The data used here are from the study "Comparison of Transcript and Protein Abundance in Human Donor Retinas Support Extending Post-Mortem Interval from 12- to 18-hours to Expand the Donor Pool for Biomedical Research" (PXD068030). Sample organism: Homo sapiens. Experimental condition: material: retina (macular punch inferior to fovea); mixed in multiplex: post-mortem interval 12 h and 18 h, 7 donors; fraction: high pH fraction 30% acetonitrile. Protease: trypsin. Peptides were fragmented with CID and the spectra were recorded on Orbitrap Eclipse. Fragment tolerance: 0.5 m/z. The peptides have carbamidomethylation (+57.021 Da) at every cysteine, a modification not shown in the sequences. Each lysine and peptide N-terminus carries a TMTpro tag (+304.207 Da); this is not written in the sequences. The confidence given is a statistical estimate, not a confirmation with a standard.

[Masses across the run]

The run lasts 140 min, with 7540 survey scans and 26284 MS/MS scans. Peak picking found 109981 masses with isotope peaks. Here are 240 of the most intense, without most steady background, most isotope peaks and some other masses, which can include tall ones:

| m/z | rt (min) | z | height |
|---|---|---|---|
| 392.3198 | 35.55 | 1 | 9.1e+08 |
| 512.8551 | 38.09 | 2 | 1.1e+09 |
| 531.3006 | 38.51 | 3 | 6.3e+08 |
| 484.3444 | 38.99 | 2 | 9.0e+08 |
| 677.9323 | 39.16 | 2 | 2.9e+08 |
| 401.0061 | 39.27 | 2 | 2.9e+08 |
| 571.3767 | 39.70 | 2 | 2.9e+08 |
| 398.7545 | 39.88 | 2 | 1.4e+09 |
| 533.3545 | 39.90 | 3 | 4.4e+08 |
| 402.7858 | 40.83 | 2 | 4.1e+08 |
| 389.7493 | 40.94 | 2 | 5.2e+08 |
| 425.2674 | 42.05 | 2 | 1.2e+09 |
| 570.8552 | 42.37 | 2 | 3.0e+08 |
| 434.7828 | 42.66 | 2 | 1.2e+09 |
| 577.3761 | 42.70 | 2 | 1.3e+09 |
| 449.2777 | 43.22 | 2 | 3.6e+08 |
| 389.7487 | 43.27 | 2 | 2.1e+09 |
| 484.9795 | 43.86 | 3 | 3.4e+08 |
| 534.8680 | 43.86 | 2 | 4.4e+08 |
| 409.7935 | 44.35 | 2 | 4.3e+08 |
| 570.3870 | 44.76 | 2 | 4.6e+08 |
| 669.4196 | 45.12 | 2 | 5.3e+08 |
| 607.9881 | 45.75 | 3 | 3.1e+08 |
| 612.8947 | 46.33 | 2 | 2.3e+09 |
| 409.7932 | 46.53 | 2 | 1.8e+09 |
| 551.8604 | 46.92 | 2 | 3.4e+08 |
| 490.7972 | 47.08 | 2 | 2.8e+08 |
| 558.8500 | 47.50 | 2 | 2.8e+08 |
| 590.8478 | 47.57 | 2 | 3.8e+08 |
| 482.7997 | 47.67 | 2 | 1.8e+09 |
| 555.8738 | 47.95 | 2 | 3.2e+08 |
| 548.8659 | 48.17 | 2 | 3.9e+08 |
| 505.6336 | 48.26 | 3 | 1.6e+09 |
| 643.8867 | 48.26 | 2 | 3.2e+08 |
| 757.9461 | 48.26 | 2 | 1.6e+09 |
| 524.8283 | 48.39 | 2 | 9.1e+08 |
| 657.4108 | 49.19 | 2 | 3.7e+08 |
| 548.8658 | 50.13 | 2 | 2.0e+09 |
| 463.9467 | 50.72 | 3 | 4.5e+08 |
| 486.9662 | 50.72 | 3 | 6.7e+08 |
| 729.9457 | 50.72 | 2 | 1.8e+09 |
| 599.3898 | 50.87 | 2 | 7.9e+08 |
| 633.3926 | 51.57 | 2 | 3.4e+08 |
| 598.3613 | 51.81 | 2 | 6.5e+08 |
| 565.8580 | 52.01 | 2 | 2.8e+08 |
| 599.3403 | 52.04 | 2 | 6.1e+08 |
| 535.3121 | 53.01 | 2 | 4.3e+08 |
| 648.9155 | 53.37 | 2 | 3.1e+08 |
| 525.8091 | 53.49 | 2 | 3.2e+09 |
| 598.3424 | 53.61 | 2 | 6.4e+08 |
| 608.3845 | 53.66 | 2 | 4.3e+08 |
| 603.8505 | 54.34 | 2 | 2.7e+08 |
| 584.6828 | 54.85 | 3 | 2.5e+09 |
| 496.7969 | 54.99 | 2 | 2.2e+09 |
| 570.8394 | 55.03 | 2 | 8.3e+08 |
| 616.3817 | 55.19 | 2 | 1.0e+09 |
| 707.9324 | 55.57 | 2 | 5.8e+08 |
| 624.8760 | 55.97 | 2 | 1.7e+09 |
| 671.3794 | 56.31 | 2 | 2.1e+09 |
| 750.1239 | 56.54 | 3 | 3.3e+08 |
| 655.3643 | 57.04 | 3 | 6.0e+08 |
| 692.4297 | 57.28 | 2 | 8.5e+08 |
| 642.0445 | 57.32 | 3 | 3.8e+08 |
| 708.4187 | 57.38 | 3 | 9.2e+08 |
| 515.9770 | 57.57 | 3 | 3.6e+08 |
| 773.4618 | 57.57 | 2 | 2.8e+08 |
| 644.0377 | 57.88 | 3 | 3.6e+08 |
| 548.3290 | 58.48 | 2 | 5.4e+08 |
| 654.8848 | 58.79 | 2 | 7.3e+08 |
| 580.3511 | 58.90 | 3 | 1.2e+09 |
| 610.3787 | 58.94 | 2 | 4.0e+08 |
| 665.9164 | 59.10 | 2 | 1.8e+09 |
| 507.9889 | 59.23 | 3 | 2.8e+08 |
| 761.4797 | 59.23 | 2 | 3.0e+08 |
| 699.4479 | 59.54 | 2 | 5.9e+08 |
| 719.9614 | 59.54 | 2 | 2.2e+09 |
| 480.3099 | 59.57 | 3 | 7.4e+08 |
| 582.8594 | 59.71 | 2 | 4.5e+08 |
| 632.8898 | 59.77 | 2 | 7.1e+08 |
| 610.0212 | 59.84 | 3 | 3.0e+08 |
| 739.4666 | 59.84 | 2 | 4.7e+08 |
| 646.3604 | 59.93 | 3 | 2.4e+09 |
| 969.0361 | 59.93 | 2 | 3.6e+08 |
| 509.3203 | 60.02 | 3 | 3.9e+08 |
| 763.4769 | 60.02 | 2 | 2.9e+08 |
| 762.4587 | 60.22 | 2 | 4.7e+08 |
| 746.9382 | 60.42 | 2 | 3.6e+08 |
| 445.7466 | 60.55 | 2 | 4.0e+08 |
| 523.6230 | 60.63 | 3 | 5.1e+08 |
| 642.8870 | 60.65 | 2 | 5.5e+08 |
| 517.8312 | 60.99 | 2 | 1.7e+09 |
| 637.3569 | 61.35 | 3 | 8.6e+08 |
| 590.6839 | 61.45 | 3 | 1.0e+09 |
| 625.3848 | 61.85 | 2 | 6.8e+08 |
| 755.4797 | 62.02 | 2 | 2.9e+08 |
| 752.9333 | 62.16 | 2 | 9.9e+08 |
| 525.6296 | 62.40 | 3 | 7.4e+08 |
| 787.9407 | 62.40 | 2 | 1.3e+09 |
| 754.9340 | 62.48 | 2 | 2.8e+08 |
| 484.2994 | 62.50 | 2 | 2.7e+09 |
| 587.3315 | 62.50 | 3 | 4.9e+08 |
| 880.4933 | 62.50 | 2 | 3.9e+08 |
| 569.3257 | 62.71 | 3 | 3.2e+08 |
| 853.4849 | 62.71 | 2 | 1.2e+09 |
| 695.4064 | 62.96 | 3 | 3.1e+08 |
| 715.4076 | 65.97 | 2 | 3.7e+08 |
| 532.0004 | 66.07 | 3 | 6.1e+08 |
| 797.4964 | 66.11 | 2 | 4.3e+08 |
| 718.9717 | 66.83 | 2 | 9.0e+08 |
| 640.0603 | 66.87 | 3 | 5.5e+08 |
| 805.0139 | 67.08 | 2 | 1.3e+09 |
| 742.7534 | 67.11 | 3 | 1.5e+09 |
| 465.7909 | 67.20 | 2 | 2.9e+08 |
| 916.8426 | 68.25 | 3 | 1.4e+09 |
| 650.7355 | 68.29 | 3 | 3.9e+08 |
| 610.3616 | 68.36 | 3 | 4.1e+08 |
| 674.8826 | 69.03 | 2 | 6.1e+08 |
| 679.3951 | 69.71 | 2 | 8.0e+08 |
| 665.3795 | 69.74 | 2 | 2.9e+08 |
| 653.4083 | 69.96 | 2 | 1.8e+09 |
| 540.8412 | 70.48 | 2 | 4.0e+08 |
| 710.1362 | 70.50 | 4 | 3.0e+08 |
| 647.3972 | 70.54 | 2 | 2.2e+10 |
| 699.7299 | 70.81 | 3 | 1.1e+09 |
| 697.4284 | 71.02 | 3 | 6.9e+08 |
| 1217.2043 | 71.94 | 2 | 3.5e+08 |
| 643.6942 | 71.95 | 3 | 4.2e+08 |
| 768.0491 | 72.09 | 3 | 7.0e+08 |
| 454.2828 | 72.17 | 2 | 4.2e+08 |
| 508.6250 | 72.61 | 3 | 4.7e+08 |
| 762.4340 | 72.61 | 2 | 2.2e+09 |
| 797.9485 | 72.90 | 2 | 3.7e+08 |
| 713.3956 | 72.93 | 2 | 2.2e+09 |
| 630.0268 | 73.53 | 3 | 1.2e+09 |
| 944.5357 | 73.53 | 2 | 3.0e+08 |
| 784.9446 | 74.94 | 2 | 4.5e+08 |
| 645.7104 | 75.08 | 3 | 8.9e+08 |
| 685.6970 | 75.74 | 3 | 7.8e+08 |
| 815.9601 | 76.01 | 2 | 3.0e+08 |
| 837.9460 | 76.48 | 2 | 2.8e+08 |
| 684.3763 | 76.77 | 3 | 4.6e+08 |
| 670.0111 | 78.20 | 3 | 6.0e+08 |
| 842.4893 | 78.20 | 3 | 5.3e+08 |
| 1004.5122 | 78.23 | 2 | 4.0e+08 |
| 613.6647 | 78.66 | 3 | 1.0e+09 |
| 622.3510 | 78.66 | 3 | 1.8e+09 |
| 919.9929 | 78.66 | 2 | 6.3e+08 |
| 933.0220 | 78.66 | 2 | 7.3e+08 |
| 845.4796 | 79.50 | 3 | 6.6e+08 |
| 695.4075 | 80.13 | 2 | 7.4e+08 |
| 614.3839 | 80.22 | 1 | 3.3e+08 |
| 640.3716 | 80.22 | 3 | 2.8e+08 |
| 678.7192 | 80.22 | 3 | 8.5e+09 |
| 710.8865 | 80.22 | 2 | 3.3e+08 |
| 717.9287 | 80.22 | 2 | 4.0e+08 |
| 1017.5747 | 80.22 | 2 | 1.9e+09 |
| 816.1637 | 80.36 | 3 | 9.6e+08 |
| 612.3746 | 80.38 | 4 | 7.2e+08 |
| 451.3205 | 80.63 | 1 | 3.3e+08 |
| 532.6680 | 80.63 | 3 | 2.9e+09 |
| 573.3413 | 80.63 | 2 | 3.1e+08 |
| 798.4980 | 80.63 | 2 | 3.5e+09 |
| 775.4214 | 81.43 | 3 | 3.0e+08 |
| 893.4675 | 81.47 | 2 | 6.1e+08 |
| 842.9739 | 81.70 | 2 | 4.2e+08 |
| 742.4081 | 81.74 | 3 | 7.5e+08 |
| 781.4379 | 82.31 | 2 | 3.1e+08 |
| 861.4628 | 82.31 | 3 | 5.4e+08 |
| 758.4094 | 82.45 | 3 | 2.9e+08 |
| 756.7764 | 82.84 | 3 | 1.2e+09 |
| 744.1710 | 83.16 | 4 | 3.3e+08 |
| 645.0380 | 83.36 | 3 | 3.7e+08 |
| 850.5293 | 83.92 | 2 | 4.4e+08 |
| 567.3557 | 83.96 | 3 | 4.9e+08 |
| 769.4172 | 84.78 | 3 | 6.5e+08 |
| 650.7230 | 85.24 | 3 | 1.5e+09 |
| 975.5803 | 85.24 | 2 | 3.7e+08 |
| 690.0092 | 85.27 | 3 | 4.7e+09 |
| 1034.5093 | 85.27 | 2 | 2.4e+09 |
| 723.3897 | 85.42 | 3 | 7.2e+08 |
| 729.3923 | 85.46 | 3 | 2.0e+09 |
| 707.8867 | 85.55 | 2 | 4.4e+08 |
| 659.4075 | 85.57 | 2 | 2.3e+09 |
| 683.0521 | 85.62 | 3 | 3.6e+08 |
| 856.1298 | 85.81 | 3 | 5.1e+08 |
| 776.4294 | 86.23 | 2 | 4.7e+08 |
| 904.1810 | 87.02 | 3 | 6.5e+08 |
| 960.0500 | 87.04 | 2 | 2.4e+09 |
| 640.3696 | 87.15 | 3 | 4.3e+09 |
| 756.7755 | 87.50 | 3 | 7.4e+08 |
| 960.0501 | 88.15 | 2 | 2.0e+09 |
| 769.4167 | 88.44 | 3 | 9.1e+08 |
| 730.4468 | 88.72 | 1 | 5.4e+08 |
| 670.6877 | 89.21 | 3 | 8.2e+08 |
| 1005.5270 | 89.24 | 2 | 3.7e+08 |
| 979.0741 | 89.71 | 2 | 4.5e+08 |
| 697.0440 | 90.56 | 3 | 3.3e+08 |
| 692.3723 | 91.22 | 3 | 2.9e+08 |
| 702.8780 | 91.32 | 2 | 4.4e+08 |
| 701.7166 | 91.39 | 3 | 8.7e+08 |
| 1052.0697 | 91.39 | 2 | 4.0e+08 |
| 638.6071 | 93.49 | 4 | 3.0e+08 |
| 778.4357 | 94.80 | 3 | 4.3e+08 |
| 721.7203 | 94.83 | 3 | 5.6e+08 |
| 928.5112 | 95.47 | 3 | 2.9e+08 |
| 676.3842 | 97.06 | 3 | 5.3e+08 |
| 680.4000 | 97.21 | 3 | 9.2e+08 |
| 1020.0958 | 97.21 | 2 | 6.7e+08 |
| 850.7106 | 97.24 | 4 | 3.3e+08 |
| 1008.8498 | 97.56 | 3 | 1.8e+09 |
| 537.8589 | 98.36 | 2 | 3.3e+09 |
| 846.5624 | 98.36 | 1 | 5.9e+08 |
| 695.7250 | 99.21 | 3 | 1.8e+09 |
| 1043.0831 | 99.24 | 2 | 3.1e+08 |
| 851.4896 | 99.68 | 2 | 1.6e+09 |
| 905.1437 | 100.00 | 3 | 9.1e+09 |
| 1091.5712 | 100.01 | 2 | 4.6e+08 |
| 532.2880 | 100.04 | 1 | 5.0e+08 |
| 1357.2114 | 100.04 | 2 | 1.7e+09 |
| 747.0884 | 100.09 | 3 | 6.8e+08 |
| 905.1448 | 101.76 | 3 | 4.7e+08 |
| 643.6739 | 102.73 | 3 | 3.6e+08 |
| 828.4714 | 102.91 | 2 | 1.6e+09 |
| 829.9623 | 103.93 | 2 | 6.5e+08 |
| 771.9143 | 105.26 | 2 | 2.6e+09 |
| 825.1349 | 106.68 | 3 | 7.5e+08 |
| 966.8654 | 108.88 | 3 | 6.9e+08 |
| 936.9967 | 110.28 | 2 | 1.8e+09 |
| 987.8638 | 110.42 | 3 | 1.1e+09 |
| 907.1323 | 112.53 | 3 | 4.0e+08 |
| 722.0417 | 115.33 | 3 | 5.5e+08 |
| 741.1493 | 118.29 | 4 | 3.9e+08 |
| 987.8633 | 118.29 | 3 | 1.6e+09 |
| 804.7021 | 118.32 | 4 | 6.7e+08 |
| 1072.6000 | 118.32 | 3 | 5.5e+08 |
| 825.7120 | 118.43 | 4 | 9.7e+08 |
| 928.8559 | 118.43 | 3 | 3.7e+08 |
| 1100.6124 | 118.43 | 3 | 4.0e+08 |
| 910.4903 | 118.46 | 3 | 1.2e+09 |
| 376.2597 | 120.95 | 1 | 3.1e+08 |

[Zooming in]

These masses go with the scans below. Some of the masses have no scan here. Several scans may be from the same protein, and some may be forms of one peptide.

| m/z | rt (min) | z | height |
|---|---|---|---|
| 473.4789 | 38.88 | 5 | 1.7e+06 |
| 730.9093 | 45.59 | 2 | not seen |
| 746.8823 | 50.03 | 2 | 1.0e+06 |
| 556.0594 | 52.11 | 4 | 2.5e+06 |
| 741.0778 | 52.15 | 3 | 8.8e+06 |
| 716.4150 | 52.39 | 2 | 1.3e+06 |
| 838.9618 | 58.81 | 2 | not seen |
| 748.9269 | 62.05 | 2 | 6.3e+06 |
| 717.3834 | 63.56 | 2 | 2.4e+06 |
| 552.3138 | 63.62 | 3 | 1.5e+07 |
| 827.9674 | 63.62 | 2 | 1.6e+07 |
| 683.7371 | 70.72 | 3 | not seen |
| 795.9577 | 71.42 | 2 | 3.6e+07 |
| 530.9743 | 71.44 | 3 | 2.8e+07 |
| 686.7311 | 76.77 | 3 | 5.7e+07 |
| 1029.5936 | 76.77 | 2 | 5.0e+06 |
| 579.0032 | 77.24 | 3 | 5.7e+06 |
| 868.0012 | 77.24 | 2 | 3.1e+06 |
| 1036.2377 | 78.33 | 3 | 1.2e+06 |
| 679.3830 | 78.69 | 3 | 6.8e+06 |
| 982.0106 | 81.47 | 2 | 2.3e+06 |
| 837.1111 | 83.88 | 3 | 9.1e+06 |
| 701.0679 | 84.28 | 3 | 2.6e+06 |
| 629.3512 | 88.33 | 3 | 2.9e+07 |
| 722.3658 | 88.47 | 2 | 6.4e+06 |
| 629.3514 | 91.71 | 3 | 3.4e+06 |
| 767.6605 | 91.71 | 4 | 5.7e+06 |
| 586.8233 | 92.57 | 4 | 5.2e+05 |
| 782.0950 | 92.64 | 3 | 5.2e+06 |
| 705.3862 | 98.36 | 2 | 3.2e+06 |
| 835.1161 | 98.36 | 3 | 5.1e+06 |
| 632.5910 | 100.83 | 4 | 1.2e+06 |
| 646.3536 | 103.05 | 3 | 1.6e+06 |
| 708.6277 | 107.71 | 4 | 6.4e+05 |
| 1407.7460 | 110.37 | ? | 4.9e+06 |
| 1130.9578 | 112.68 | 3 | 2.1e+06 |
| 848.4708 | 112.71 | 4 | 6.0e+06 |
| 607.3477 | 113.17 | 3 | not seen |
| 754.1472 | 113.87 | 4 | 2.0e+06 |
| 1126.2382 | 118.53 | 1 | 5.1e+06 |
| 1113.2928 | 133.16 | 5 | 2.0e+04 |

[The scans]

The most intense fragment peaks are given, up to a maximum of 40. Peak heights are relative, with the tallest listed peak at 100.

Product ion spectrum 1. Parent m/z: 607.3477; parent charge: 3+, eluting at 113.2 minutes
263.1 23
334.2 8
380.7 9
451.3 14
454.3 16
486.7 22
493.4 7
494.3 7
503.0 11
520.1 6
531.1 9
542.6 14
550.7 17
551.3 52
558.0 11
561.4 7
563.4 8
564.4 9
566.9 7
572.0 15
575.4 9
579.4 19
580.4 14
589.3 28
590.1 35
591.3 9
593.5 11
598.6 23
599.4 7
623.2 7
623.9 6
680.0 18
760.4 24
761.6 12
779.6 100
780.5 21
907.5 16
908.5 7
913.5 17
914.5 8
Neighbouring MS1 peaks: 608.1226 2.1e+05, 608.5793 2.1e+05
First choice: NEIVFPAGILQAPF, probability 0.90
Protein: Endothelin-converting enzyme 1 (ECE1, P42892) (or a close relative)
Peaks accounted for: 263.1: y2 | 334.2: y3 | 575.4: y5 | 913.5: y9 | 760.4: b4 | 907.5: b5 | 566.9: b8(2+) | 623.2: b9(2+) | 680.0: b10(2+) | 779.6: b12(2+) | 558.0: b8-18(2+) | 761.6: b4 13C | 908.5: b5 13C | 914.5: y9 13C

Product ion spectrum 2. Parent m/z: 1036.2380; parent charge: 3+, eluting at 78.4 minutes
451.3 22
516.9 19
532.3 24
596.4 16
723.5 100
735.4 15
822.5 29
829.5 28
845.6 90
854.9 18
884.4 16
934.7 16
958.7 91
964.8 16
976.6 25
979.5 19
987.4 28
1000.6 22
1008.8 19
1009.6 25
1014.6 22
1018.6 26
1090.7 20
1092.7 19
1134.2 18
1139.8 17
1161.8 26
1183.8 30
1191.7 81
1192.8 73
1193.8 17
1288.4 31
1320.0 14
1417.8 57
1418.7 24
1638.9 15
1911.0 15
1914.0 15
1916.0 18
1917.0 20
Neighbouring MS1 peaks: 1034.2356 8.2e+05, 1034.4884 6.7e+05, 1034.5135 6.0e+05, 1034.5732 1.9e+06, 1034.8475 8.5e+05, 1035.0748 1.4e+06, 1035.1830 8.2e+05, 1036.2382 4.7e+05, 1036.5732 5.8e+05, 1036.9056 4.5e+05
First choice: NIPSIFNTPEPTTTQEPLVGSQK, probability 0.99
Protein: HMG box transcription factor BBX (BBX, Q8WY36)
Peaks accounted for: 451.3: y1 | 723.5: y4 | 822.5: y5 | 516.9: y7(2+) | 1161.8: y8 | 845.6: y13(2+) | 1916.0: y15 | 958.7: y15(2+) | 1139.8: y18(2+) | 1288.4: y21(2+) | 532.3: b2 | 829.5: b5 | 976.6: b6 | 1090.7: b7 | 1191.7: b8 | 596.4: b8(2+) | 1417.8: b10 | 1014.6: y7-18 | 964.8: b15-18(2+) | 1134.2: b18-18(2+) | 1183.8: b19-18(2+) | 1320.0: b22-18(2+) | 1418.7: b10 13C | 1917.0: y15 13C

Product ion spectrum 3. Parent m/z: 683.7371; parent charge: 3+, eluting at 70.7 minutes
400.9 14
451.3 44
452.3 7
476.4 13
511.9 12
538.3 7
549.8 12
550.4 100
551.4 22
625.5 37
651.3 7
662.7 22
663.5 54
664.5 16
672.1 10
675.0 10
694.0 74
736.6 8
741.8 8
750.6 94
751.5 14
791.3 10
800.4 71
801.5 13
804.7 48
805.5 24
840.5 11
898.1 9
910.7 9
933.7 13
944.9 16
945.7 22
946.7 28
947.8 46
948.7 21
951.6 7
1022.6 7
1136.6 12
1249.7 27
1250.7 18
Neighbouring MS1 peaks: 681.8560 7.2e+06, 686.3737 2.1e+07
First choice: IEEQFANLHIVK, probability 0.99
Protein: WD repeat-containing protein 89 (WDR89, Q96FK6)
Peaks accounted for: 451.3: y1 | 550.4: y2 | 663.5: y3 | 400.9: y4(2+) | 549.8: y7(2+) | 951.6: b5 | 476.4: b5(2+) | 1022.6: b6 | 511.9: b6(2+) | 1136.6: b7 | 1249.7: b8 | 625.5: b8(2+) | 694.0: b9(2+) | 750.6: b10(2+) | 800.4: b11(2+) or y4 | 452.3: y1 13C | 551.4: y2 13C | 664.5: y3 13C | 1250.7: b8 13C

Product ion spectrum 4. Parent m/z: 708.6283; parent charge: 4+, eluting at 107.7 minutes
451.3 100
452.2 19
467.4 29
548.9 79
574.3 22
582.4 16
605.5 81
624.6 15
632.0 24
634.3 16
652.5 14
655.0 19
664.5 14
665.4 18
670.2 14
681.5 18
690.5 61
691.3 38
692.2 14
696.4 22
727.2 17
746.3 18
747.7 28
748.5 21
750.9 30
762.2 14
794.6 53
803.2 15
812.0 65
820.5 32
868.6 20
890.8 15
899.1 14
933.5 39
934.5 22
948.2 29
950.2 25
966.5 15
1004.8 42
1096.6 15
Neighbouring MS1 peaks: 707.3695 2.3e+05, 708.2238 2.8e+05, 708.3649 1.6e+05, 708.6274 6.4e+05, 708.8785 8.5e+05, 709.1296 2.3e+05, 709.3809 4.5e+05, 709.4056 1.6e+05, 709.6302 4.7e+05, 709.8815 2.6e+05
First choice: SELWIYLQDADQQLQNMK, probability 0.99
Protein: Nesprin-1 (SYNE1, Q8NF91)
Peaks accounted for: 451.3: y1 | 582.4: y2 | 696.4: y3 | 655.0: y8(2+) | 690.5: y9(2+) | 812.0: y11(2+) | 868.6: y12(2+) | 950.2: y13(2+) | 634.3: b3 | 820.5: b4 | 933.5: b5 | 1096.6: b6 | 548.9: b6(2+) | 605.5: b7(2+) | 727.2: b9(2+) | 762.2: b10(2+) | 948.2: b13(2+) | 1004.8: b14(2+) | 452.2: y1 13C | 934.5: b5 13C

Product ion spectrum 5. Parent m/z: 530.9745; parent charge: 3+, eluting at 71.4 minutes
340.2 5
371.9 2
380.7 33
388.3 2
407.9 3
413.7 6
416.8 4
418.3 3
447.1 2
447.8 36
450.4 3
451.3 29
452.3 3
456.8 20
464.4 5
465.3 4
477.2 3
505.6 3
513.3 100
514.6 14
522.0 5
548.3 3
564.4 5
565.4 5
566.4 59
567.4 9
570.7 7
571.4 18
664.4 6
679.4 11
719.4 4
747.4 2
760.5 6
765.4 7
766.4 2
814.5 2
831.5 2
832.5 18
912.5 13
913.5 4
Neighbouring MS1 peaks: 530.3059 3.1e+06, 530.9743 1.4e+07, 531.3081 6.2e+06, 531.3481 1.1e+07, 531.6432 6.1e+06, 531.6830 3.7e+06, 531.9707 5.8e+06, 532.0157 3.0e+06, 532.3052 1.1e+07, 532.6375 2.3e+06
First choice: EMVTFLDK, probability 0.99
Protein: Bifunctional epoxide hydrolase 2 (EPHX2, P34913)
Peaks accounted for: 451.3: y1 | 566.4: y2 | 679.4: y3 | 340.2: y3(2+) | 413.7: y4(2+) | 464.4: y5(2+) | 664.4: b3 | 765.4: b4 | 912.5: b5 | 456.8: b5(2+) | 513.3: b6(2+) | 747.4: b4-18 | 447.8: b5-18(2+) | 452.3: y1 13C | 567.4: y2 13C | 766.4: b4 13C | 913.5: b5 13C

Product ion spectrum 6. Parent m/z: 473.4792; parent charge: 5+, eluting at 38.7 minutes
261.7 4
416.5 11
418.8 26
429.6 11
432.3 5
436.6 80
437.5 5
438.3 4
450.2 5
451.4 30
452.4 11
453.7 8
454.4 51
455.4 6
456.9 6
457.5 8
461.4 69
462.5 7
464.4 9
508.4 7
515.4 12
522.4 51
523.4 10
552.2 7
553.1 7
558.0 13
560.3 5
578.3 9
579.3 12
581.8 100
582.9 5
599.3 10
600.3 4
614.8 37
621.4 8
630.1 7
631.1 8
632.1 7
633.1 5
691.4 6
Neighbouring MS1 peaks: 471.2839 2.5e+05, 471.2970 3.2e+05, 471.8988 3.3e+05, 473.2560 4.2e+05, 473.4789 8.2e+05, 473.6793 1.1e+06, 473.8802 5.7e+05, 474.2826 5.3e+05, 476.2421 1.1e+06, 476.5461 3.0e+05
First choice: no confident match

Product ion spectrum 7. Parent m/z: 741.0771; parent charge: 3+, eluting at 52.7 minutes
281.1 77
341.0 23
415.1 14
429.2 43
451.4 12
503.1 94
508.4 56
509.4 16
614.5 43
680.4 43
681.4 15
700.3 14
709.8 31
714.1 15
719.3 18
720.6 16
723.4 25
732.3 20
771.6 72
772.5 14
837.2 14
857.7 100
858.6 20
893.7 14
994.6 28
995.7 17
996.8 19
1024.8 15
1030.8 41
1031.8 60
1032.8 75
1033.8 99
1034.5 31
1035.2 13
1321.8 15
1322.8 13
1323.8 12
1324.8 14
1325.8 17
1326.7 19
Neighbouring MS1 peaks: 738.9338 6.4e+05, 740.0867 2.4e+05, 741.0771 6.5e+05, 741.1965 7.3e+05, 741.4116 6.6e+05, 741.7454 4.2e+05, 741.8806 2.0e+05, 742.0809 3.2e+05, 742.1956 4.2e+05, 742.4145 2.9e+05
First choice: MLMAAGDKDGDGK, probability 0.99
Protein: Parvalbumin alpha (PVALB, P20472)
Peaks accounted for: 451.4: y1 | 508.4: y2 | 614.5: y6(2+) | 700.3: y8(2+) | 837.2: y11(2+) | 893.7: y12(2+) | 994.6: b7 | 714.1: b8(2+) | 857.7: b11(2+) | 1324.8: y7-18 | 1325.8: y7-17 | 723.4: a4 | 341.0: y4(2+) or b3(2+) | 680.4: y4 or b3 | 771.6: y10(2+) or b9(2+) | 509.4: y2 13C | 995.7: b7 13C

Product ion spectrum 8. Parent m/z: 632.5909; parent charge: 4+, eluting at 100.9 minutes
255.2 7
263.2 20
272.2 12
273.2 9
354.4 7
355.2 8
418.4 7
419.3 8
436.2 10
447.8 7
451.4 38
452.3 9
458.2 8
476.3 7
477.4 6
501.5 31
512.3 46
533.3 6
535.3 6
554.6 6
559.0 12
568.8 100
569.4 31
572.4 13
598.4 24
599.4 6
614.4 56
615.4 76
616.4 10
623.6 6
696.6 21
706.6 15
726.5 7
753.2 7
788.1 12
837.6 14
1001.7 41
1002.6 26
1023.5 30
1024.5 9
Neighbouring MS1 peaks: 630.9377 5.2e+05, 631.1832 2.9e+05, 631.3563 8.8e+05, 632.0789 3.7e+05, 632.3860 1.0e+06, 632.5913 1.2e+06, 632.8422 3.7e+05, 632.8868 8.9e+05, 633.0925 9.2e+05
First choice: MVTEEEIQFYVQQFK, probability 0.99
Protein: Bifunctional epoxide hydrolase 2 (EPHX2, P34913)
Peaks accounted for: 451.4: y1 | 598.4: y2 | 726.5: y3 | 559.0: y6(2+) | 696.6: y8(2+) | 753.2: y9(2+) | 436.2: b1 | 535.3: b2 | 447.8: b5(2+) | 1023.5: b6 | 512.3: b6(2+) | 568.8: b7(2+) | 706.6: b9(2+) | 788.1: b10(2+) | 837.6: b11(2+) | 452.3: y1 13C | 599.4: y2 13C | 1024.5: b6 13C

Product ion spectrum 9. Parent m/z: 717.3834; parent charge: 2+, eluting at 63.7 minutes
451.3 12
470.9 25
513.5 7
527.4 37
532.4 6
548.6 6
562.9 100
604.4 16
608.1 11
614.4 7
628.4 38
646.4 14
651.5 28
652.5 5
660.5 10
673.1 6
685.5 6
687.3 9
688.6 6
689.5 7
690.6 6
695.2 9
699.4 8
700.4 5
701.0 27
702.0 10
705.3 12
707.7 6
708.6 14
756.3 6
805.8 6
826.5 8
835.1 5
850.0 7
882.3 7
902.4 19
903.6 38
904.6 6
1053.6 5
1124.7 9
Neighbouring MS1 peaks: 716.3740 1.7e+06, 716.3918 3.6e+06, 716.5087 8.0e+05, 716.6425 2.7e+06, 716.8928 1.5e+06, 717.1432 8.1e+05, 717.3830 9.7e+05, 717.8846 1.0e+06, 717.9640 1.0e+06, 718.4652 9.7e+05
First choice: LASHLNLAMC, probability 0.95
Protein: Peptidyl-prolyl cis-trans isomerase FKBP4 (FKBP4, Q02790)
Peaks accounted for: 608.1: y5 | 826.5: b5 | 470.9: b6(2+) | 1053.6: b7 | 527.4: b7(2+) | 1124.7: b8 | 562.9: b8(2+) | 628.4: b9(2+) | 685.5: a4 | 708.6: p-18(2+)

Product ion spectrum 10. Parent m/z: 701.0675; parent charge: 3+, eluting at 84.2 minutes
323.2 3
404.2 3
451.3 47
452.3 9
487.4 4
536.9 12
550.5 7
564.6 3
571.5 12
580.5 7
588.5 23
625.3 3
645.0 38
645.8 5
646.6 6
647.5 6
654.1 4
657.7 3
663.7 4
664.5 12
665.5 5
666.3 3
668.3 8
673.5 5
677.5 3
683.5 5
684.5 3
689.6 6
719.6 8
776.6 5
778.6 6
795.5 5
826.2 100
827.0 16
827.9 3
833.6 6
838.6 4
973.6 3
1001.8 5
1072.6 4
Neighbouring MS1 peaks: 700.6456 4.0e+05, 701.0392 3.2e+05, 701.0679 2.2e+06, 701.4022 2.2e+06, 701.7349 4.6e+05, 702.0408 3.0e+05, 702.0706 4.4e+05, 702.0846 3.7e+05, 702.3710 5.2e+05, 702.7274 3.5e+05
First choice: LSEPLEVSFMNVK, probability 0.99
Protein: Nesprin-1 (SYNE1, Q8NF91)
Peaks accounted for: 451.3: y1 | 550.5: y2 | 664.5: y3 | 795.5: y4 | 973.6: b6 | 1072.6: b7 | 536.9: b7(2+) | 580.5: b8(2+) | 654.1: b9(2+) | 719.6: b10(2+) | 776.6: b11(2+) | 826.2: b12(2+) | 571.5: b8-18(2+) | 645.0: b9-18(2+) | 452.3: y1 13C | 665.5: y3 13C

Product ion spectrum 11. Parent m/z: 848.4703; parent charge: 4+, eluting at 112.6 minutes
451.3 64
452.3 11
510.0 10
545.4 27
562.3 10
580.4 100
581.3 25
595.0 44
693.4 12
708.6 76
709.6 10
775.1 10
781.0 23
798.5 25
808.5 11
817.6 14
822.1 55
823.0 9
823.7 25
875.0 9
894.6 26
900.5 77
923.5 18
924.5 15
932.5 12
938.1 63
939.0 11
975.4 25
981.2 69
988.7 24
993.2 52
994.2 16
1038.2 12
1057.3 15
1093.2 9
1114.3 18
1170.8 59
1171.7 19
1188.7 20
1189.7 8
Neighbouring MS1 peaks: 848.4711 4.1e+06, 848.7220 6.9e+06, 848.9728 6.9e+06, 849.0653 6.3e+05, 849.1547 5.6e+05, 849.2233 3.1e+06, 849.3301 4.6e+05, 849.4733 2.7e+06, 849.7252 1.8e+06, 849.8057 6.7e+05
First choice: LLTGSLEAVQVQVDNLQNLQDDLEK, probability 0.90
Protein: Nesprin-1 (SYNE1, Q8NF91)
Peaks accounted for: 451.3: y1 | 580.4: y2 | 693.4: y3 | 808.5: y4 | 923.5: y5 | 817.6: y11(2+) | 875.0: y12(2+) | 988.7: y14(2+) | 1038.2: y15(2+) | 1188.7: b9 | 595.0: b9(2+) | 708.6: b11(2+) | 822.1: b13(2+) | 993.2: b16(2+) | 1057.3: b17(2+) | 1114.3: b18(2+) | 1170.8: b19(2+) | 562.3: y2-18 | 452.3: y1 13C | 581.3: y2 13C | 1189.7: b9 13C

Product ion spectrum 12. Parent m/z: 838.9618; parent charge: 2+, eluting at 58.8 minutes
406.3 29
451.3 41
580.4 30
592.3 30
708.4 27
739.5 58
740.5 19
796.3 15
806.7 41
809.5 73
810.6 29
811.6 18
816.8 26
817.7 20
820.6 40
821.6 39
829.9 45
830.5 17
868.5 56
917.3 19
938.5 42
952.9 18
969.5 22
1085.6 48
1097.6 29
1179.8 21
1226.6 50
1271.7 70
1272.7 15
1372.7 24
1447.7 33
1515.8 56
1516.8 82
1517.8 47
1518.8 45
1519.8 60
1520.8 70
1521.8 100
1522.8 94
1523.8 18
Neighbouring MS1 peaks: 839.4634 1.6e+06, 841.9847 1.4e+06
First choice: TWFETQEK, probability 0.99
Protein: Nesprin-1 (SYNE1, Q8NF91)
Peaks accounted for: 451.3: y1 | 580.4: y2 | 708.4: y3 | 809.5: y4 | 938.5: y5 | 1085.6: y6 | 1271.7: y7 | 406.3: b1 | 592.3: b2 | 739.5: b3 | 868.5: b4 | 969.5: b5 | 1097.6: b6 | 1226.6: b7 | 829.9: p-18(2+) | 740.5: b3 13C | 810.6: y4 13C | 1272.7: y7 13C

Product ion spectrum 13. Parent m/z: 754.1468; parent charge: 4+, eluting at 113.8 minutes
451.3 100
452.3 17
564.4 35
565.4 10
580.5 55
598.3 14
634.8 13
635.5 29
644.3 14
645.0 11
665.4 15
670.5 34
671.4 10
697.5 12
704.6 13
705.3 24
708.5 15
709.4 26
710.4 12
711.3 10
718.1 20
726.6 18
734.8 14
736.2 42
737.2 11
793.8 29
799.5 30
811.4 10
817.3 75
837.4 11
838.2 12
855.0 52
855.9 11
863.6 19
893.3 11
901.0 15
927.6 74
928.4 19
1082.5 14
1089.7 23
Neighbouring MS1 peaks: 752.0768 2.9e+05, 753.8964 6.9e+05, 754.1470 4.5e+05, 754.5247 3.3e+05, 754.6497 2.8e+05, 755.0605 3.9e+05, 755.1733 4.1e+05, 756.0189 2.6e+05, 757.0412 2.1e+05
First choice: FQELMEWAEEQQPNIAEALK at M+1, probability 0.98
Protein: Nesprin-1 (SYNE1, Q8NF91)
Peaks accounted for: 451.3: y1 | 564.4: y2 | 635.5: y3 | 708.5: y10(2+) | 837.4: y12(2+) | 709.4: b3 | 1082.5: b6 | 670.5: b8(2+) | 799.5: b10(2+) | 863.6: b11(2+) | 927.6: b12(2+) | 1089.7: b15(2+) | 580.5: b2 or y8(2+) | 565.4: y2 13C | 710.4: b3 13C

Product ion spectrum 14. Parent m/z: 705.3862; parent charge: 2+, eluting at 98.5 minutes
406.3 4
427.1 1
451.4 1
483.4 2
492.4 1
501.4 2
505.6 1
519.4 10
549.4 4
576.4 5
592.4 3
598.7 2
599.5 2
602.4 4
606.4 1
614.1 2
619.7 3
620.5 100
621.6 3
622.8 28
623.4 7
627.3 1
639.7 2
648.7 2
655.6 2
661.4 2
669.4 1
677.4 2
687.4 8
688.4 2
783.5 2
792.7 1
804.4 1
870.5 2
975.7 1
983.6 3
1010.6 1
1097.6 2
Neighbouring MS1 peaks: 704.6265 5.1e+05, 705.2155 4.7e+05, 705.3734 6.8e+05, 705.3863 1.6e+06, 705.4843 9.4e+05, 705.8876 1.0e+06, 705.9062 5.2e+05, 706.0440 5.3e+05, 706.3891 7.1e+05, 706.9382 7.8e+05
First choice: TITYSINFF, probability 0.99
Protein: 4'-phosphopantetheine phosphatase (PANK4, Q9NVE7)
Peaks accounted for: 406.3: b1 | 519.4: b2 | 620.5: b3 | 783.5: b4 | 870.5: b5 | 983.6: b6 | 1097.6: b7 | 602.4: b3-18 | 592.4: a3 | 621.6: b3 13C

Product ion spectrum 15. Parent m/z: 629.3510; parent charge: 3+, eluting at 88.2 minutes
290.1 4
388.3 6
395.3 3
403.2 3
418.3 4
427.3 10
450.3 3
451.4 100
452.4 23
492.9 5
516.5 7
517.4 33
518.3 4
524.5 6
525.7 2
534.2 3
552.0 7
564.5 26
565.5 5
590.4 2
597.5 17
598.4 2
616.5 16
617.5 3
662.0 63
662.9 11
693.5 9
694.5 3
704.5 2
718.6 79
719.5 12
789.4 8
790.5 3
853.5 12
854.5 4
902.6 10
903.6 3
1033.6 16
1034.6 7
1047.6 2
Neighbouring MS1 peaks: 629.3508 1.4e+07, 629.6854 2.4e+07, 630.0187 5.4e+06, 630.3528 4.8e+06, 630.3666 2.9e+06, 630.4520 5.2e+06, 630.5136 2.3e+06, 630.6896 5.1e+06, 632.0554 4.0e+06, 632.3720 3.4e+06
First choice: DGLAQLMCELK, probability 0.99
Protein: Bifunctional epoxide hydrolase 2 (EPHX2, P34913)
Peaks accounted for: 451.4: y1 | 564.5: y2 | 693.5: y3 | 853.5: y4 | 427.3: y4(2+) | 492.9: y5(2+) | 590.4: b3 | 789.4: b5 | 395.3: b5(2+) | 902.6: b6 | 1033.6: b7 | 517.4: b7(2+) | 597.5: b8(2+) | 662.0: b9(2+) | 718.6: b10(2+) | 452.4: y1 13C | 565.5: y2 13C | 694.5: y3 13C | 790.5: b5 13C | 854.5: y4 13C | 903.6: b6 13C | 1034.6: b7 13C

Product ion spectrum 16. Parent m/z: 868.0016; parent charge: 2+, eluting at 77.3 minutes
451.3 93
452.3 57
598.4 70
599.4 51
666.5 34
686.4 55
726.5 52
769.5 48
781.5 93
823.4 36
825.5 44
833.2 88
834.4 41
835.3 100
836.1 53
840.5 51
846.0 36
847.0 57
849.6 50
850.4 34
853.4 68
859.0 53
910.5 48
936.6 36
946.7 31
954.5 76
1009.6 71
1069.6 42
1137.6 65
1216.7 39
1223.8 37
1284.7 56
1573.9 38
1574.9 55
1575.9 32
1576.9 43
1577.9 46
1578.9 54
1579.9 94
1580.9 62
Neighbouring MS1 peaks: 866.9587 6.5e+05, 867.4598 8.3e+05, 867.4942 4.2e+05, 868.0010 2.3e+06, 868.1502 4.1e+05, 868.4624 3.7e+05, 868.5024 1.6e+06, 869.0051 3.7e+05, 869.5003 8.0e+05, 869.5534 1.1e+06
First choice: TLFDEVQFK, probability 0.99
Protein: Nesprin-1 (SYNE1, Q8NF91)
Peaks accounted for: 451.3: y1 | 598.4: y2 | 726.5: y3 | 825.5: y4 | 954.5: y5 | 1069.6: y6 | 1216.7: y7 | 666.5: b3 | 781.5: b4 | 910.5: b5 | 1009.6: b6 | 1137.6: b7 | 1284.7: b8 | 859.0: p-18(2+)

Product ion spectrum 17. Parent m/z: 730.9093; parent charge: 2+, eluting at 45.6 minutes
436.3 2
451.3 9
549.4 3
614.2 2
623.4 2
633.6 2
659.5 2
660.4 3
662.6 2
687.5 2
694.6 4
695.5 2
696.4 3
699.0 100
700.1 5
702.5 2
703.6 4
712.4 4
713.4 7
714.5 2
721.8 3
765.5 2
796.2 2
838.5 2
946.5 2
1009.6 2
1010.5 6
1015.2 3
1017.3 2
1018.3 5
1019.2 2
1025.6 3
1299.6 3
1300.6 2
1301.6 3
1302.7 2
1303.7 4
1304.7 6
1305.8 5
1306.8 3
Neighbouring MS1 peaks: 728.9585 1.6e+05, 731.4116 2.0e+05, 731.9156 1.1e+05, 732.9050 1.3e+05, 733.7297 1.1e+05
First choice: MLM[Oxidation]AAGDK, probability 0.85
Protein: Parvalbumin alpha (PVALB, P20472)
Peaks accounted for: 451.3: y1 | 623.4: y3 | 765.5: y5 | 1025.6: y7 | 436.3: b1 | 696.4: b3 | 838.5: b5 | 1010.5: b7

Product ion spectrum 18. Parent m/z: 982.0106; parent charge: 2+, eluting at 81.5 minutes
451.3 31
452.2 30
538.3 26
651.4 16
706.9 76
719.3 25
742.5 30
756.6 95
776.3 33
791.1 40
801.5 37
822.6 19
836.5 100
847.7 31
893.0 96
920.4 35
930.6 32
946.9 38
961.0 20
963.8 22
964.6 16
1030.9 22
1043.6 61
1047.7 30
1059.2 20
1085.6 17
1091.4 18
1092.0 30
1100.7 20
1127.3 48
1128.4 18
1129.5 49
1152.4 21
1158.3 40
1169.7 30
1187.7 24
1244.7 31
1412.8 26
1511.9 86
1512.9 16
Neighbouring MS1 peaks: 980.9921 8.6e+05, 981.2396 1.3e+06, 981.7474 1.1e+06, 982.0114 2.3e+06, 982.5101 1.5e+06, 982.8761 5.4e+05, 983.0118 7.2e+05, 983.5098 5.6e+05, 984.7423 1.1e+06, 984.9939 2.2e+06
First choice: LHFVELGSGPAVCLC, probability 0.99
Protein: Bifunctional epoxide hydrolase 2 (EPHX2, P34913)
Peaks accounted for: 452.2: y3 | 719.3: y6 | 776.3: y7 | 920.4: y9 | 801.5: b4 | 930.6: b5 | 1043.6: b6 | 1100.7: b7 | 1187.7: b8 | 1244.7: b9 | 1412.8: b11 | 706.9: b11(2+) | 1511.9: b12 | 756.6: b12(2+) | 836.5: b13(2+) | 893.0: b14(2+) | 538.3: b2-17 | 1169.7: b8-18 | 1512.9: b12 13C

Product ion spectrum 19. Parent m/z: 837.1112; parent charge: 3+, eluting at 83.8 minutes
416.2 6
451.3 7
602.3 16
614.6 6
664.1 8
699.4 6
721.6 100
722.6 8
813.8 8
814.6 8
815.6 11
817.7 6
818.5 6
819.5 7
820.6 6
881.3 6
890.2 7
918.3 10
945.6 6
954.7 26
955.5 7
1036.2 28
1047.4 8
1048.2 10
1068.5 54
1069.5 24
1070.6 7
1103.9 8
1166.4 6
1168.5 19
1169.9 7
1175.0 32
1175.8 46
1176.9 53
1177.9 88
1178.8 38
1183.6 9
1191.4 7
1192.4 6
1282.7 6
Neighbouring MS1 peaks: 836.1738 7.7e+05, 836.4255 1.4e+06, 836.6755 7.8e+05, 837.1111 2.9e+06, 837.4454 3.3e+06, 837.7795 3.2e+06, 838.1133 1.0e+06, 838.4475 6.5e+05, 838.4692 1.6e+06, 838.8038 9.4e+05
First choice: LQERPWLVDSYSEWLQR, probability 0.99
Protein: 4'-phosphopantetheine phosphatase (PANK4, Q9NVE7)
Peaks accounted for: 602.3: y4 | 818.5: y6 | 1068.5: y8 | 1183.6: y9 | 1282.7: y10 | 918.3: y14(2+) | 614.6: b7(2+) | 664.1: b8(2+) | 721.6: b9(2+) | 890.2: b12(2+) | 954.7: b13(2+) | 1047.4: b14(2+) | 1168.5: b16(2+) | 814.6: b4-17 | 945.6: b13-18(2+) | 1069.5: y8 13C

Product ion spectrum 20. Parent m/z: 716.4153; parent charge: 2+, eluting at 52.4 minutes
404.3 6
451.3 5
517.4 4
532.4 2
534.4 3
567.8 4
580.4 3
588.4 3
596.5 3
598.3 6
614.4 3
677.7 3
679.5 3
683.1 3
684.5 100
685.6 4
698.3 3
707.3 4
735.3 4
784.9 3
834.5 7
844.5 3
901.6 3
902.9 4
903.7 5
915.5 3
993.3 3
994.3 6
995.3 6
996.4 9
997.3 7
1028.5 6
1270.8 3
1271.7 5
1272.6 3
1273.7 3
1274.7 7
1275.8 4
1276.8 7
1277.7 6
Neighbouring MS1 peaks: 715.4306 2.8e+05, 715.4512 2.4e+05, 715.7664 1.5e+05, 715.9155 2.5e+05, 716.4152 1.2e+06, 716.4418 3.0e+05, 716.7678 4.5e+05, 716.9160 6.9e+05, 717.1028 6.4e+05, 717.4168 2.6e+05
First choice: VLAMDM[Oxidation]K, probability 0.90
Protein: Bifunctional epoxide hydrolase 2 (EPHX2, P34913)
Peaks accounted for: 451.3: y1 | 598.3: y2 | 844.5: y4 | 915.5: y5 | 1028.5: y6 | 404.3: b1 | 517.4: b2 | 588.4: b3 | 834.5: b5 | 580.4: y2-18

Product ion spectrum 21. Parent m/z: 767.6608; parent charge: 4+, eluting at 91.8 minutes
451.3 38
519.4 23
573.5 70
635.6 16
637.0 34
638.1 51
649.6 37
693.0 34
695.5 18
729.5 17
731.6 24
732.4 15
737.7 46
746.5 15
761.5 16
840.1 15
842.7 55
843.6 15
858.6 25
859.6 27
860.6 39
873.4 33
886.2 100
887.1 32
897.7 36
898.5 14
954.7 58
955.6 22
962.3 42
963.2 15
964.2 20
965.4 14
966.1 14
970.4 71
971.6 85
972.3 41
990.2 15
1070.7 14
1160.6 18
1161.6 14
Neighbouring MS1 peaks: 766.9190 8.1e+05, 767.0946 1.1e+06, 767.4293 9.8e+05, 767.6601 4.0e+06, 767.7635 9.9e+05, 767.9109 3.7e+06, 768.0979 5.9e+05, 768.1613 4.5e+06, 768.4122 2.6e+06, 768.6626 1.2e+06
First choice: LTPLEACAHSFFDELRDPNVK, probability 0.99
Protein: Glycogen synthase kinase-3 beta (GSK3B, P49841)
Peaks accounted for: 451.3: y1 | 761.5: y4 | 573.5: y7(2+) | 638.1: y8(2+) | 695.5: y9(2+) | 842.7: y11(2+) | 886.2: y12(2+) | 954.7: y13(2+) | 637.0: y13(3+) | 990.2: y14(2+) | 737.7: y16(3+) | 519.4: b2 | 729.5: b4 | 858.6: b5 | 1160.6: b8 | 649.6: b9(2+) | 693.0: b10(2+) | 840.1: b12(2+) | 897.7: b13(2+) | 962.3: b14(2+) | 873.4: b20(3+) | 731.6: b16(3+) or y16-18(3+) | 1161.6: b8 13C

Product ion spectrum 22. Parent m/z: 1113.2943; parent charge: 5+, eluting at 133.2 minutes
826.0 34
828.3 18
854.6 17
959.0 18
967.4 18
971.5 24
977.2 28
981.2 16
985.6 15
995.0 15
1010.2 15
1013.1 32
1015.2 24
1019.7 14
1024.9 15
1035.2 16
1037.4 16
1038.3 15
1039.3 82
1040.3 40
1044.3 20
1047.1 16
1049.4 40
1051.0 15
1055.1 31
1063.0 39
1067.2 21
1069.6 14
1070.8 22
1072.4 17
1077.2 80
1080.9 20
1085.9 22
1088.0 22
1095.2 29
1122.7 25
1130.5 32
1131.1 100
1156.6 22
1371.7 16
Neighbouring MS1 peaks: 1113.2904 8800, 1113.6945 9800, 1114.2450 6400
First choice: no reliable match

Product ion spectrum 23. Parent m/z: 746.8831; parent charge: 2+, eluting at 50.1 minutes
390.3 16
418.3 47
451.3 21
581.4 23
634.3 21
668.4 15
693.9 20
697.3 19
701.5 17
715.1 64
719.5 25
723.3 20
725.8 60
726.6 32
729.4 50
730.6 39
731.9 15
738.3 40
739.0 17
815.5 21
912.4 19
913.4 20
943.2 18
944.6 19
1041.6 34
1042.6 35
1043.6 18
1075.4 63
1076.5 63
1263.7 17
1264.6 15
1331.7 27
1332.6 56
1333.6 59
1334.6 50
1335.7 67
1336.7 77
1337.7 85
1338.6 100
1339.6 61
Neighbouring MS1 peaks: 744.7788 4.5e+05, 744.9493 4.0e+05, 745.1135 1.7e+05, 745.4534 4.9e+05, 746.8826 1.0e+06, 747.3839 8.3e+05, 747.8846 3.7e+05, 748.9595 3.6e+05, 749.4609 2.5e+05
First choice: LYSFCQQSR, probability 0.75
Protein: Glycogen [starch] synthase, muscle (GYS1, P13807), if the peptide is right
Peaks accounted for: 912.4: y7 | 1075.4: y8 | 418.3: b1 | 581.4: b2 | 668.4: b3 | 815.5: b4 | 390.3: y3 or a1 | 738.3: p-18(2+)

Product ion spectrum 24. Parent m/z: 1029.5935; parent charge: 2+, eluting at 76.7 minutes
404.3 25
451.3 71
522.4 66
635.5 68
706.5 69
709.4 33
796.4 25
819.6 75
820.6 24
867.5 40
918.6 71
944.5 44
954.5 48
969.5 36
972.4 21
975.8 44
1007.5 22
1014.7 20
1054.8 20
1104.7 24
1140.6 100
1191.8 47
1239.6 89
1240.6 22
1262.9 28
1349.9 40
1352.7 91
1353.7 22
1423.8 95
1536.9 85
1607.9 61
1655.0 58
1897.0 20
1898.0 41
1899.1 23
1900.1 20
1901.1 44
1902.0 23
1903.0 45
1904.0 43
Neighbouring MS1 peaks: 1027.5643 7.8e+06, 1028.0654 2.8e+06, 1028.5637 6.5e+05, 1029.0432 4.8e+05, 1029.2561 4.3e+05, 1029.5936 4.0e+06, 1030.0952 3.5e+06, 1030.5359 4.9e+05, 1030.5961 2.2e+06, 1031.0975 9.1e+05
First choice: VSSMSASADVLALAK, probability 0.99
Protein: Putative cytochrome b-c1 complex subunit Rieske-like protein 1 (UQCRFS1P1, P0C7P4) (or a close relative)
Peaks accounted for: 451.3: y1 | 522.4: y2 | 635.5: y3 | 706.5: y4 | 819.6: y5 | 918.6: y6 | 1104.7: y8 | 1191.8: y9 | 1262.9: y10 | 1349.9: y11 | 1655.0: y14 | 404.3: b1 | 709.4: b4 | 796.4: b5 | 867.5: b6 | 954.5: b7 | 1140.6: b9 | 1239.6: b10 | 1352.7: b11 | 1423.8: b12 | 1536.9: b13 | 1607.9: b14 | 1007.5: b8-18 | 820.6: y5 13C | 1240.6: b10 13C | 1353.7: b11 13C

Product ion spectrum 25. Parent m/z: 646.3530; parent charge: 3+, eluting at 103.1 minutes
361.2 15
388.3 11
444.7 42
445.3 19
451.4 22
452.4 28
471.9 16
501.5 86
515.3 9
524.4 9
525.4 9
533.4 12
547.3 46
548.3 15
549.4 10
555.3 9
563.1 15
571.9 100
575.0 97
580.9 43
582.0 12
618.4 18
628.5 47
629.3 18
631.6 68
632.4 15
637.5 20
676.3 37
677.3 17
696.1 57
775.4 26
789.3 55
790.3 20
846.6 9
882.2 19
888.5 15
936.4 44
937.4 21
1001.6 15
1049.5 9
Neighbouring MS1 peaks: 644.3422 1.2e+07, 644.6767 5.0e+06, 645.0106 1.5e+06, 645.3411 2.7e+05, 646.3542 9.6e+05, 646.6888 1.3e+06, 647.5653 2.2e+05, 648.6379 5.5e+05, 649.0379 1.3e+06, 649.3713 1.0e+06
First choice: GDLGQLLFLEWDAR, probability 0.99
Protein: NADH dehydrogenase [ubiquinone] 1 alpha subcomplex subunit 9, mitochondrial (NDUFA9, Q16795)
Peaks accounted for: 361.2: y3 | 547.3: y4 | 676.3: y5 | 936.4: y7 | 1049.5: y8 | 775.4: b5 | 888.5: b6 | 1001.6: b7 | 501.5: b7(2+) | 575.0: b8(2+) | 631.6: b9(2+) | 696.1: b10(2+) | 846.6: b12(2+) | 882.2: b13(2+) | 789.3: y6 or b11(2+) | 548.3: y4 13C | 677.3: y5 13C | 937.4: y7 13C

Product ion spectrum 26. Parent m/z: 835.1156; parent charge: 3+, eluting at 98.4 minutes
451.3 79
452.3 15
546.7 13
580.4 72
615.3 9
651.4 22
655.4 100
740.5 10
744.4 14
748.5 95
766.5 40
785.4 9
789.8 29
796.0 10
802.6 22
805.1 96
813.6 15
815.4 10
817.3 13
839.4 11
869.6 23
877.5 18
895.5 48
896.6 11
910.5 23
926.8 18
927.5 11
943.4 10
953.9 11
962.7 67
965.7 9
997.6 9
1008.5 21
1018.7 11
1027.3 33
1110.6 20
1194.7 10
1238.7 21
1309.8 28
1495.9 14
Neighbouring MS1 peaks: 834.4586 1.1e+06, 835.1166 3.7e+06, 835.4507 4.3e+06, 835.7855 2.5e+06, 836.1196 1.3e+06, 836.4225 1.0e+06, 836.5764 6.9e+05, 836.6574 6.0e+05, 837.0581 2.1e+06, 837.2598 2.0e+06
First choice: YGNTVASLQAWLEDAEK, probability 0.99
Protein: Nesprin-1 (SYNE1, Q8NF91)
Peaks accounted for: 451.3: y1 | 580.4: y2 | 651.4: y3 | 766.5: y4 | 895.5: y5 | 1008.5: y6 | 1194.7: y7 | 1018.7: y16(2+) | 740.5: b4 | 839.4: b5 | 910.5: b6 | 997.6: b7 | 1110.6: b8 | 1238.7: b9 | 1309.8: b10 | 655.4: b10(2+) | 1495.9: b11 | 748.5: b11(2+) | 805.1: b12(2+) | 869.6: b13(2+) | 926.8: b14(2+) | 962.7: b15(2+) | 1027.3: b16(2+) | 877.5: y5-18 | 546.7: b8-18(2+) | 796.0: b12-18(2+) | 452.3: y1 13C | 896.6: y5 13C

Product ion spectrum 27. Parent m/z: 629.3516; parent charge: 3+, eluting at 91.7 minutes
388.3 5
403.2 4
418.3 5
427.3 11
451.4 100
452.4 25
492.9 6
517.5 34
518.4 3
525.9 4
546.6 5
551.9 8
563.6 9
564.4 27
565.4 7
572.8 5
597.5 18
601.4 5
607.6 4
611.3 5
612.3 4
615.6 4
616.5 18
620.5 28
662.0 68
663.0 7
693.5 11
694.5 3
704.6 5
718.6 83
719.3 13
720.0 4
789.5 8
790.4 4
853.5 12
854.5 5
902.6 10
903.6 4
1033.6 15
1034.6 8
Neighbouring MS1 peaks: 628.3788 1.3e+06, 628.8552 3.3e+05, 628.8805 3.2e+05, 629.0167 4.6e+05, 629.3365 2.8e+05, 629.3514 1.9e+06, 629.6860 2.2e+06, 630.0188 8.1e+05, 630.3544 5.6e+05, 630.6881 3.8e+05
Same precursor as scan 15, but 3 min later. Shared peaks include scan 15's b9(2+), b10(2+), y1, y2, y3, y4, y4(2+) and y5(2+).
First choice: DGLAQLMCELK, probability 0.99
Protein: Bifunctional epoxide hydrolase 2 (EPHX2, P34913)
Peaks accounted for: 451.4: y1 | 564.4: y2 | 693.5: y3 | 853.5: y4 | 427.3: y4(2+) | 492.9: y5(2+) | 789.5: b5 | 902.6: b6 | 1033.6: b7 | 517.5: b7(2+) | 597.5: b8(2+) | 662.0: b9(2+) | 718.6: b10(2+) | 452.4: y1 13C | 565.4: y2 13C | 694.5: y3 13C | 790.4: b5 13C | 854.5: y4 13C | 903.6: b6 13C | 1034.6: b7 13C

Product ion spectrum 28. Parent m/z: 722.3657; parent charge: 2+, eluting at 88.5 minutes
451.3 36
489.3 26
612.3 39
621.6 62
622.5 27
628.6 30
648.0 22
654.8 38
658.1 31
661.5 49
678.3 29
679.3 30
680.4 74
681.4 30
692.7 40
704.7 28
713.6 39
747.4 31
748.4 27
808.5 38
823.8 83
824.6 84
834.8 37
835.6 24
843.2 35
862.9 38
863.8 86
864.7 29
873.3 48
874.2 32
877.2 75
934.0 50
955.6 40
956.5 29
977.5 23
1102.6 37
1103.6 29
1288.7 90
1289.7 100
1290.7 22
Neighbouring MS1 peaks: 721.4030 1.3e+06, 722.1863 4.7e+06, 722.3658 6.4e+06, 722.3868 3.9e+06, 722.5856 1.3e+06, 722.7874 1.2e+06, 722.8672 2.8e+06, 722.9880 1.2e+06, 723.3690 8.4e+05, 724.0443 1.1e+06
First choice: LFDQFFGEH, probability 0.98
Protein: Alpha-crystallin B chain (CRYAB, P02511)
Peaks accounted for: 489.3: y4 | 680.4: b3 | 808.5: b4 | 955.6: b5 | 1102.6: b6 | 1288.7: b8 | 713.6: p-18(2+) | 681.4: b3 13C | 956.5: b5 13C | 1103.6: b6 13C

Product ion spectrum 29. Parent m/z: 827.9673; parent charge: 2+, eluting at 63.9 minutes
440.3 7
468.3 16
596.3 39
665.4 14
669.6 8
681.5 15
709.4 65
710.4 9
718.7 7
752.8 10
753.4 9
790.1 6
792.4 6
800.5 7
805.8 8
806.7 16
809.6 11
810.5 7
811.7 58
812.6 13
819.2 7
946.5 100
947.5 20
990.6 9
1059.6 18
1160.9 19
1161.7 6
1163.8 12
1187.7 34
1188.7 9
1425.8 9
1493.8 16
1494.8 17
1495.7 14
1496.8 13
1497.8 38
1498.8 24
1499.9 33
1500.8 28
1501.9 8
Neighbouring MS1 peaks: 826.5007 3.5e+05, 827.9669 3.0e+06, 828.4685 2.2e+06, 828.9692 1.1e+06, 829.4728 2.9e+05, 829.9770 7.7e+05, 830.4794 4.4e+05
First choice: YQIPALAQAGYR, probability 0.90
Protein: Bifunctional epoxide hydrolase 2 (EPHX2, P34913)
Peaks accounted for: 665.4: y6 | 946.5: y9 | 1059.6: y10 | 1187.7: y11 | 468.3: b1 | 596.3: b2 | 709.4: b3 | 990.6: b6 | 440.3: a1 | 681.5: a3 | 819.2: p-18(2+) | 710.4: b3 13C | 947.5: y9 13C | 1188.7: y11 13C

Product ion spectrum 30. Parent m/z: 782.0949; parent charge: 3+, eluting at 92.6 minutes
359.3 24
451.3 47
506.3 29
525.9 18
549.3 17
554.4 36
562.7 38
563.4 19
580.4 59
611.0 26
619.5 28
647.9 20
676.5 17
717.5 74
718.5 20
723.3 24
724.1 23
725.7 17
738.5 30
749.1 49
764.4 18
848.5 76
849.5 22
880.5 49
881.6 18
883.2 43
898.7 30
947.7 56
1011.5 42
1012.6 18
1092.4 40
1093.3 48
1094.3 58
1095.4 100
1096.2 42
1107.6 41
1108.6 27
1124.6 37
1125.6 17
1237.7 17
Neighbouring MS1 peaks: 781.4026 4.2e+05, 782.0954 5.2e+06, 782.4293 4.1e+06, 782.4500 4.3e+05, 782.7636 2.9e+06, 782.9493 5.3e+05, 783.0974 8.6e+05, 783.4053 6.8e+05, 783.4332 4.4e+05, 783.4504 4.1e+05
First choice: EDALDYLIGGLYHEK, probability 0.99
Protein: WD repeat-containing protein 89 (WDR89, Q96FK6)
Peaks accounted for: 451.3: y1 | 580.4: y2 | 717.5: y3 | 359.3: y3(2+) | 880.5: y4 | 525.9: y6(2+) | 1107.6: y7 | 554.4: y7(2+) | 611.0: y8(2+) | 749.1: y10(2+) | 898.7: y13(2+) | 549.3: b2 | 848.5: b5 | 1011.5: b6 | 506.3: b6(2+) | 1124.6: b7 | 562.7: b7(2+) | 1237.7: b8 | 619.5: b8(2+) | 647.9: b9(2+) | 676.5: b10(2+) | 883.2: b13(2+) | 947.7: b14(2+) | 724.1: b11-18(2+) | 718.5: y3 13C | 849.5: b5 13C | 881.6: y4 13C | 1012.6: b6 13C | 1108.6: y7 13C | 1125.6: b7 13C

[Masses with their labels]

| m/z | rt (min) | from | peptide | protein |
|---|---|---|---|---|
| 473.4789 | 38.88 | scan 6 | no label | - |
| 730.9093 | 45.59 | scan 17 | MLM[Oxidation]AAGDK | PVALB |
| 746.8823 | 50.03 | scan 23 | LYSFCQQSR (uncertain) | GYS1, if the peptide is right |
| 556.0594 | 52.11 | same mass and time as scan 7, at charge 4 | MLMAAGDKDGDGK | PVALB |
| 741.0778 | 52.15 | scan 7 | MLMAAGDKDGDGK | PVALB |
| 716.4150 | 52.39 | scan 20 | VLAMDM[Oxidation]K | EPHX2 |
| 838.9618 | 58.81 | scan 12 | TWFETQEK | SYNE1 |
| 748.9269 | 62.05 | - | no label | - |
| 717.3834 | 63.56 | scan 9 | LASHLNLAMC | FKBP4 |
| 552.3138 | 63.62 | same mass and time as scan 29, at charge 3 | YQIPALAQAGYR | EPHX2 |
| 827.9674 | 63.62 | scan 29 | YQIPALAQAGYR | EPHX2 |
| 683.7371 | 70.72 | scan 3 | IEEQFANLHIVK | WDR89 |
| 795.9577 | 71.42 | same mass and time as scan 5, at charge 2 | EMVTFLDK | EPHX2 |
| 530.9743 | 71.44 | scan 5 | EMVTFLDK | EPHX2 |
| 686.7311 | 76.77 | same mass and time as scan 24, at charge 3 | VSSMSASADVLALAK | UQCRFS1P1 (or a close relative) |
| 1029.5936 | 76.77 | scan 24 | VSSMSASADVLALAK | UQCRFS1P1 (or a close relative) |
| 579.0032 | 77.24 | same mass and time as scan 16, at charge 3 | TLFDEVQFK | SYNE1 |
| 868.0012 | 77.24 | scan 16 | TLFDEVQFK | SYNE1 |
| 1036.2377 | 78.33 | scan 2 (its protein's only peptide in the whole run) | NIPSIFNTPEPTTTQEPLVGSQK | BBX (rests on one peptide) |
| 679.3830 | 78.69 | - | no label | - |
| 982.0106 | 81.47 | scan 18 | LHFVELGSGPAVCLC | EPHX2 |
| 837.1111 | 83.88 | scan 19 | LQERPWLVDSYSEWLQR | PANK4 |
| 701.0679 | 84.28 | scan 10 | LSEPLEVSFMNVK | SYNE1 |
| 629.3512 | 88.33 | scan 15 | DGLAQLMCELK | EPHX2 |
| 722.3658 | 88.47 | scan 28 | LFDQFFGEH | CRYAB |
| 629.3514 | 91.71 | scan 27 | DGLAQLMCELK | EPHX2 |
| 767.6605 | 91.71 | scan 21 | LTPLEACAHSFFDELRDPNVK | GSK3B |
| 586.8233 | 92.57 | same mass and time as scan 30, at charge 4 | EDALDYLIGGLYHEK | WDR89 |
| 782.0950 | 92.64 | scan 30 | EDALDYLIGGLYHEK | WDR89 |
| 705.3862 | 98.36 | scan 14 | TITYSINFF | PANK4 |
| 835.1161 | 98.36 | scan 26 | YGNTVASLQAWLEDAEK | SYNE1 |
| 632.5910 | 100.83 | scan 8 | MVTEEEIQFYVQQFK | EPHX2 |
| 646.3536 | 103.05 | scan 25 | GDLGQLLFLEWDAR | NDUFA9 |
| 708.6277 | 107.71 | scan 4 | SELWIYLQDADQQLQNMK | SYNE1 |
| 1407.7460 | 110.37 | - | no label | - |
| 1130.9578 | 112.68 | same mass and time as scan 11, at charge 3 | LLTGSLEAVQVQVDNLQNLQDDLEK | SYNE1 |
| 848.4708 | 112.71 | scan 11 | LLTGSLEAVQVQVDNLQNLQDDLEK | SYNE1 |
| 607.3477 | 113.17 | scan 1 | NEIVFPAGILQAPF | ECE1 (or a close relative) |
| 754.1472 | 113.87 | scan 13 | FQELMEWAEEQQPNIAEALK at M+1 | SYNE1 |
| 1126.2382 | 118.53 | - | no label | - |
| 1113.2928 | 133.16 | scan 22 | no label | - |

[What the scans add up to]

- Scans 3 and 30: 2 peptides of WD repeat-containing protein 89 (WDR89, Q96FK6). These scans cover residues 4-15 and 271-285 of its 387 residues.
- Scans 4, 10, 11, 12, 13, 16 and 26: 7 peptides of Nesprin-1 (SYNE1, Q8NF91). These scans cover residues 618-634, 731-743, 4140-4157, 4353-4372, 7036-7043, 7158-7182 and 7602-7610 of its 8797 residues.
- Scans 5, 8, 15, 18, 20, 27 and 29: 6 peptides of Bifunctional epoxide hydrolase 2 (EPHX2, P34913). These scans cover residues 134-144, 250-264, 276-294, 316-323 and 441-455 of its 555 residues.
- Scans 7 and 17: 2 peptides of Parvalbumin alpha (PVALB, P20472). These scans cover residues 85-97 of its 110 residues.
- Scans 14 and 19: 2 peptides of 4'-phosphopantetheine phosphatase (PANK4, Q9NVE7). These scans cover residues 335-343 and 593-609 of its 773 residues.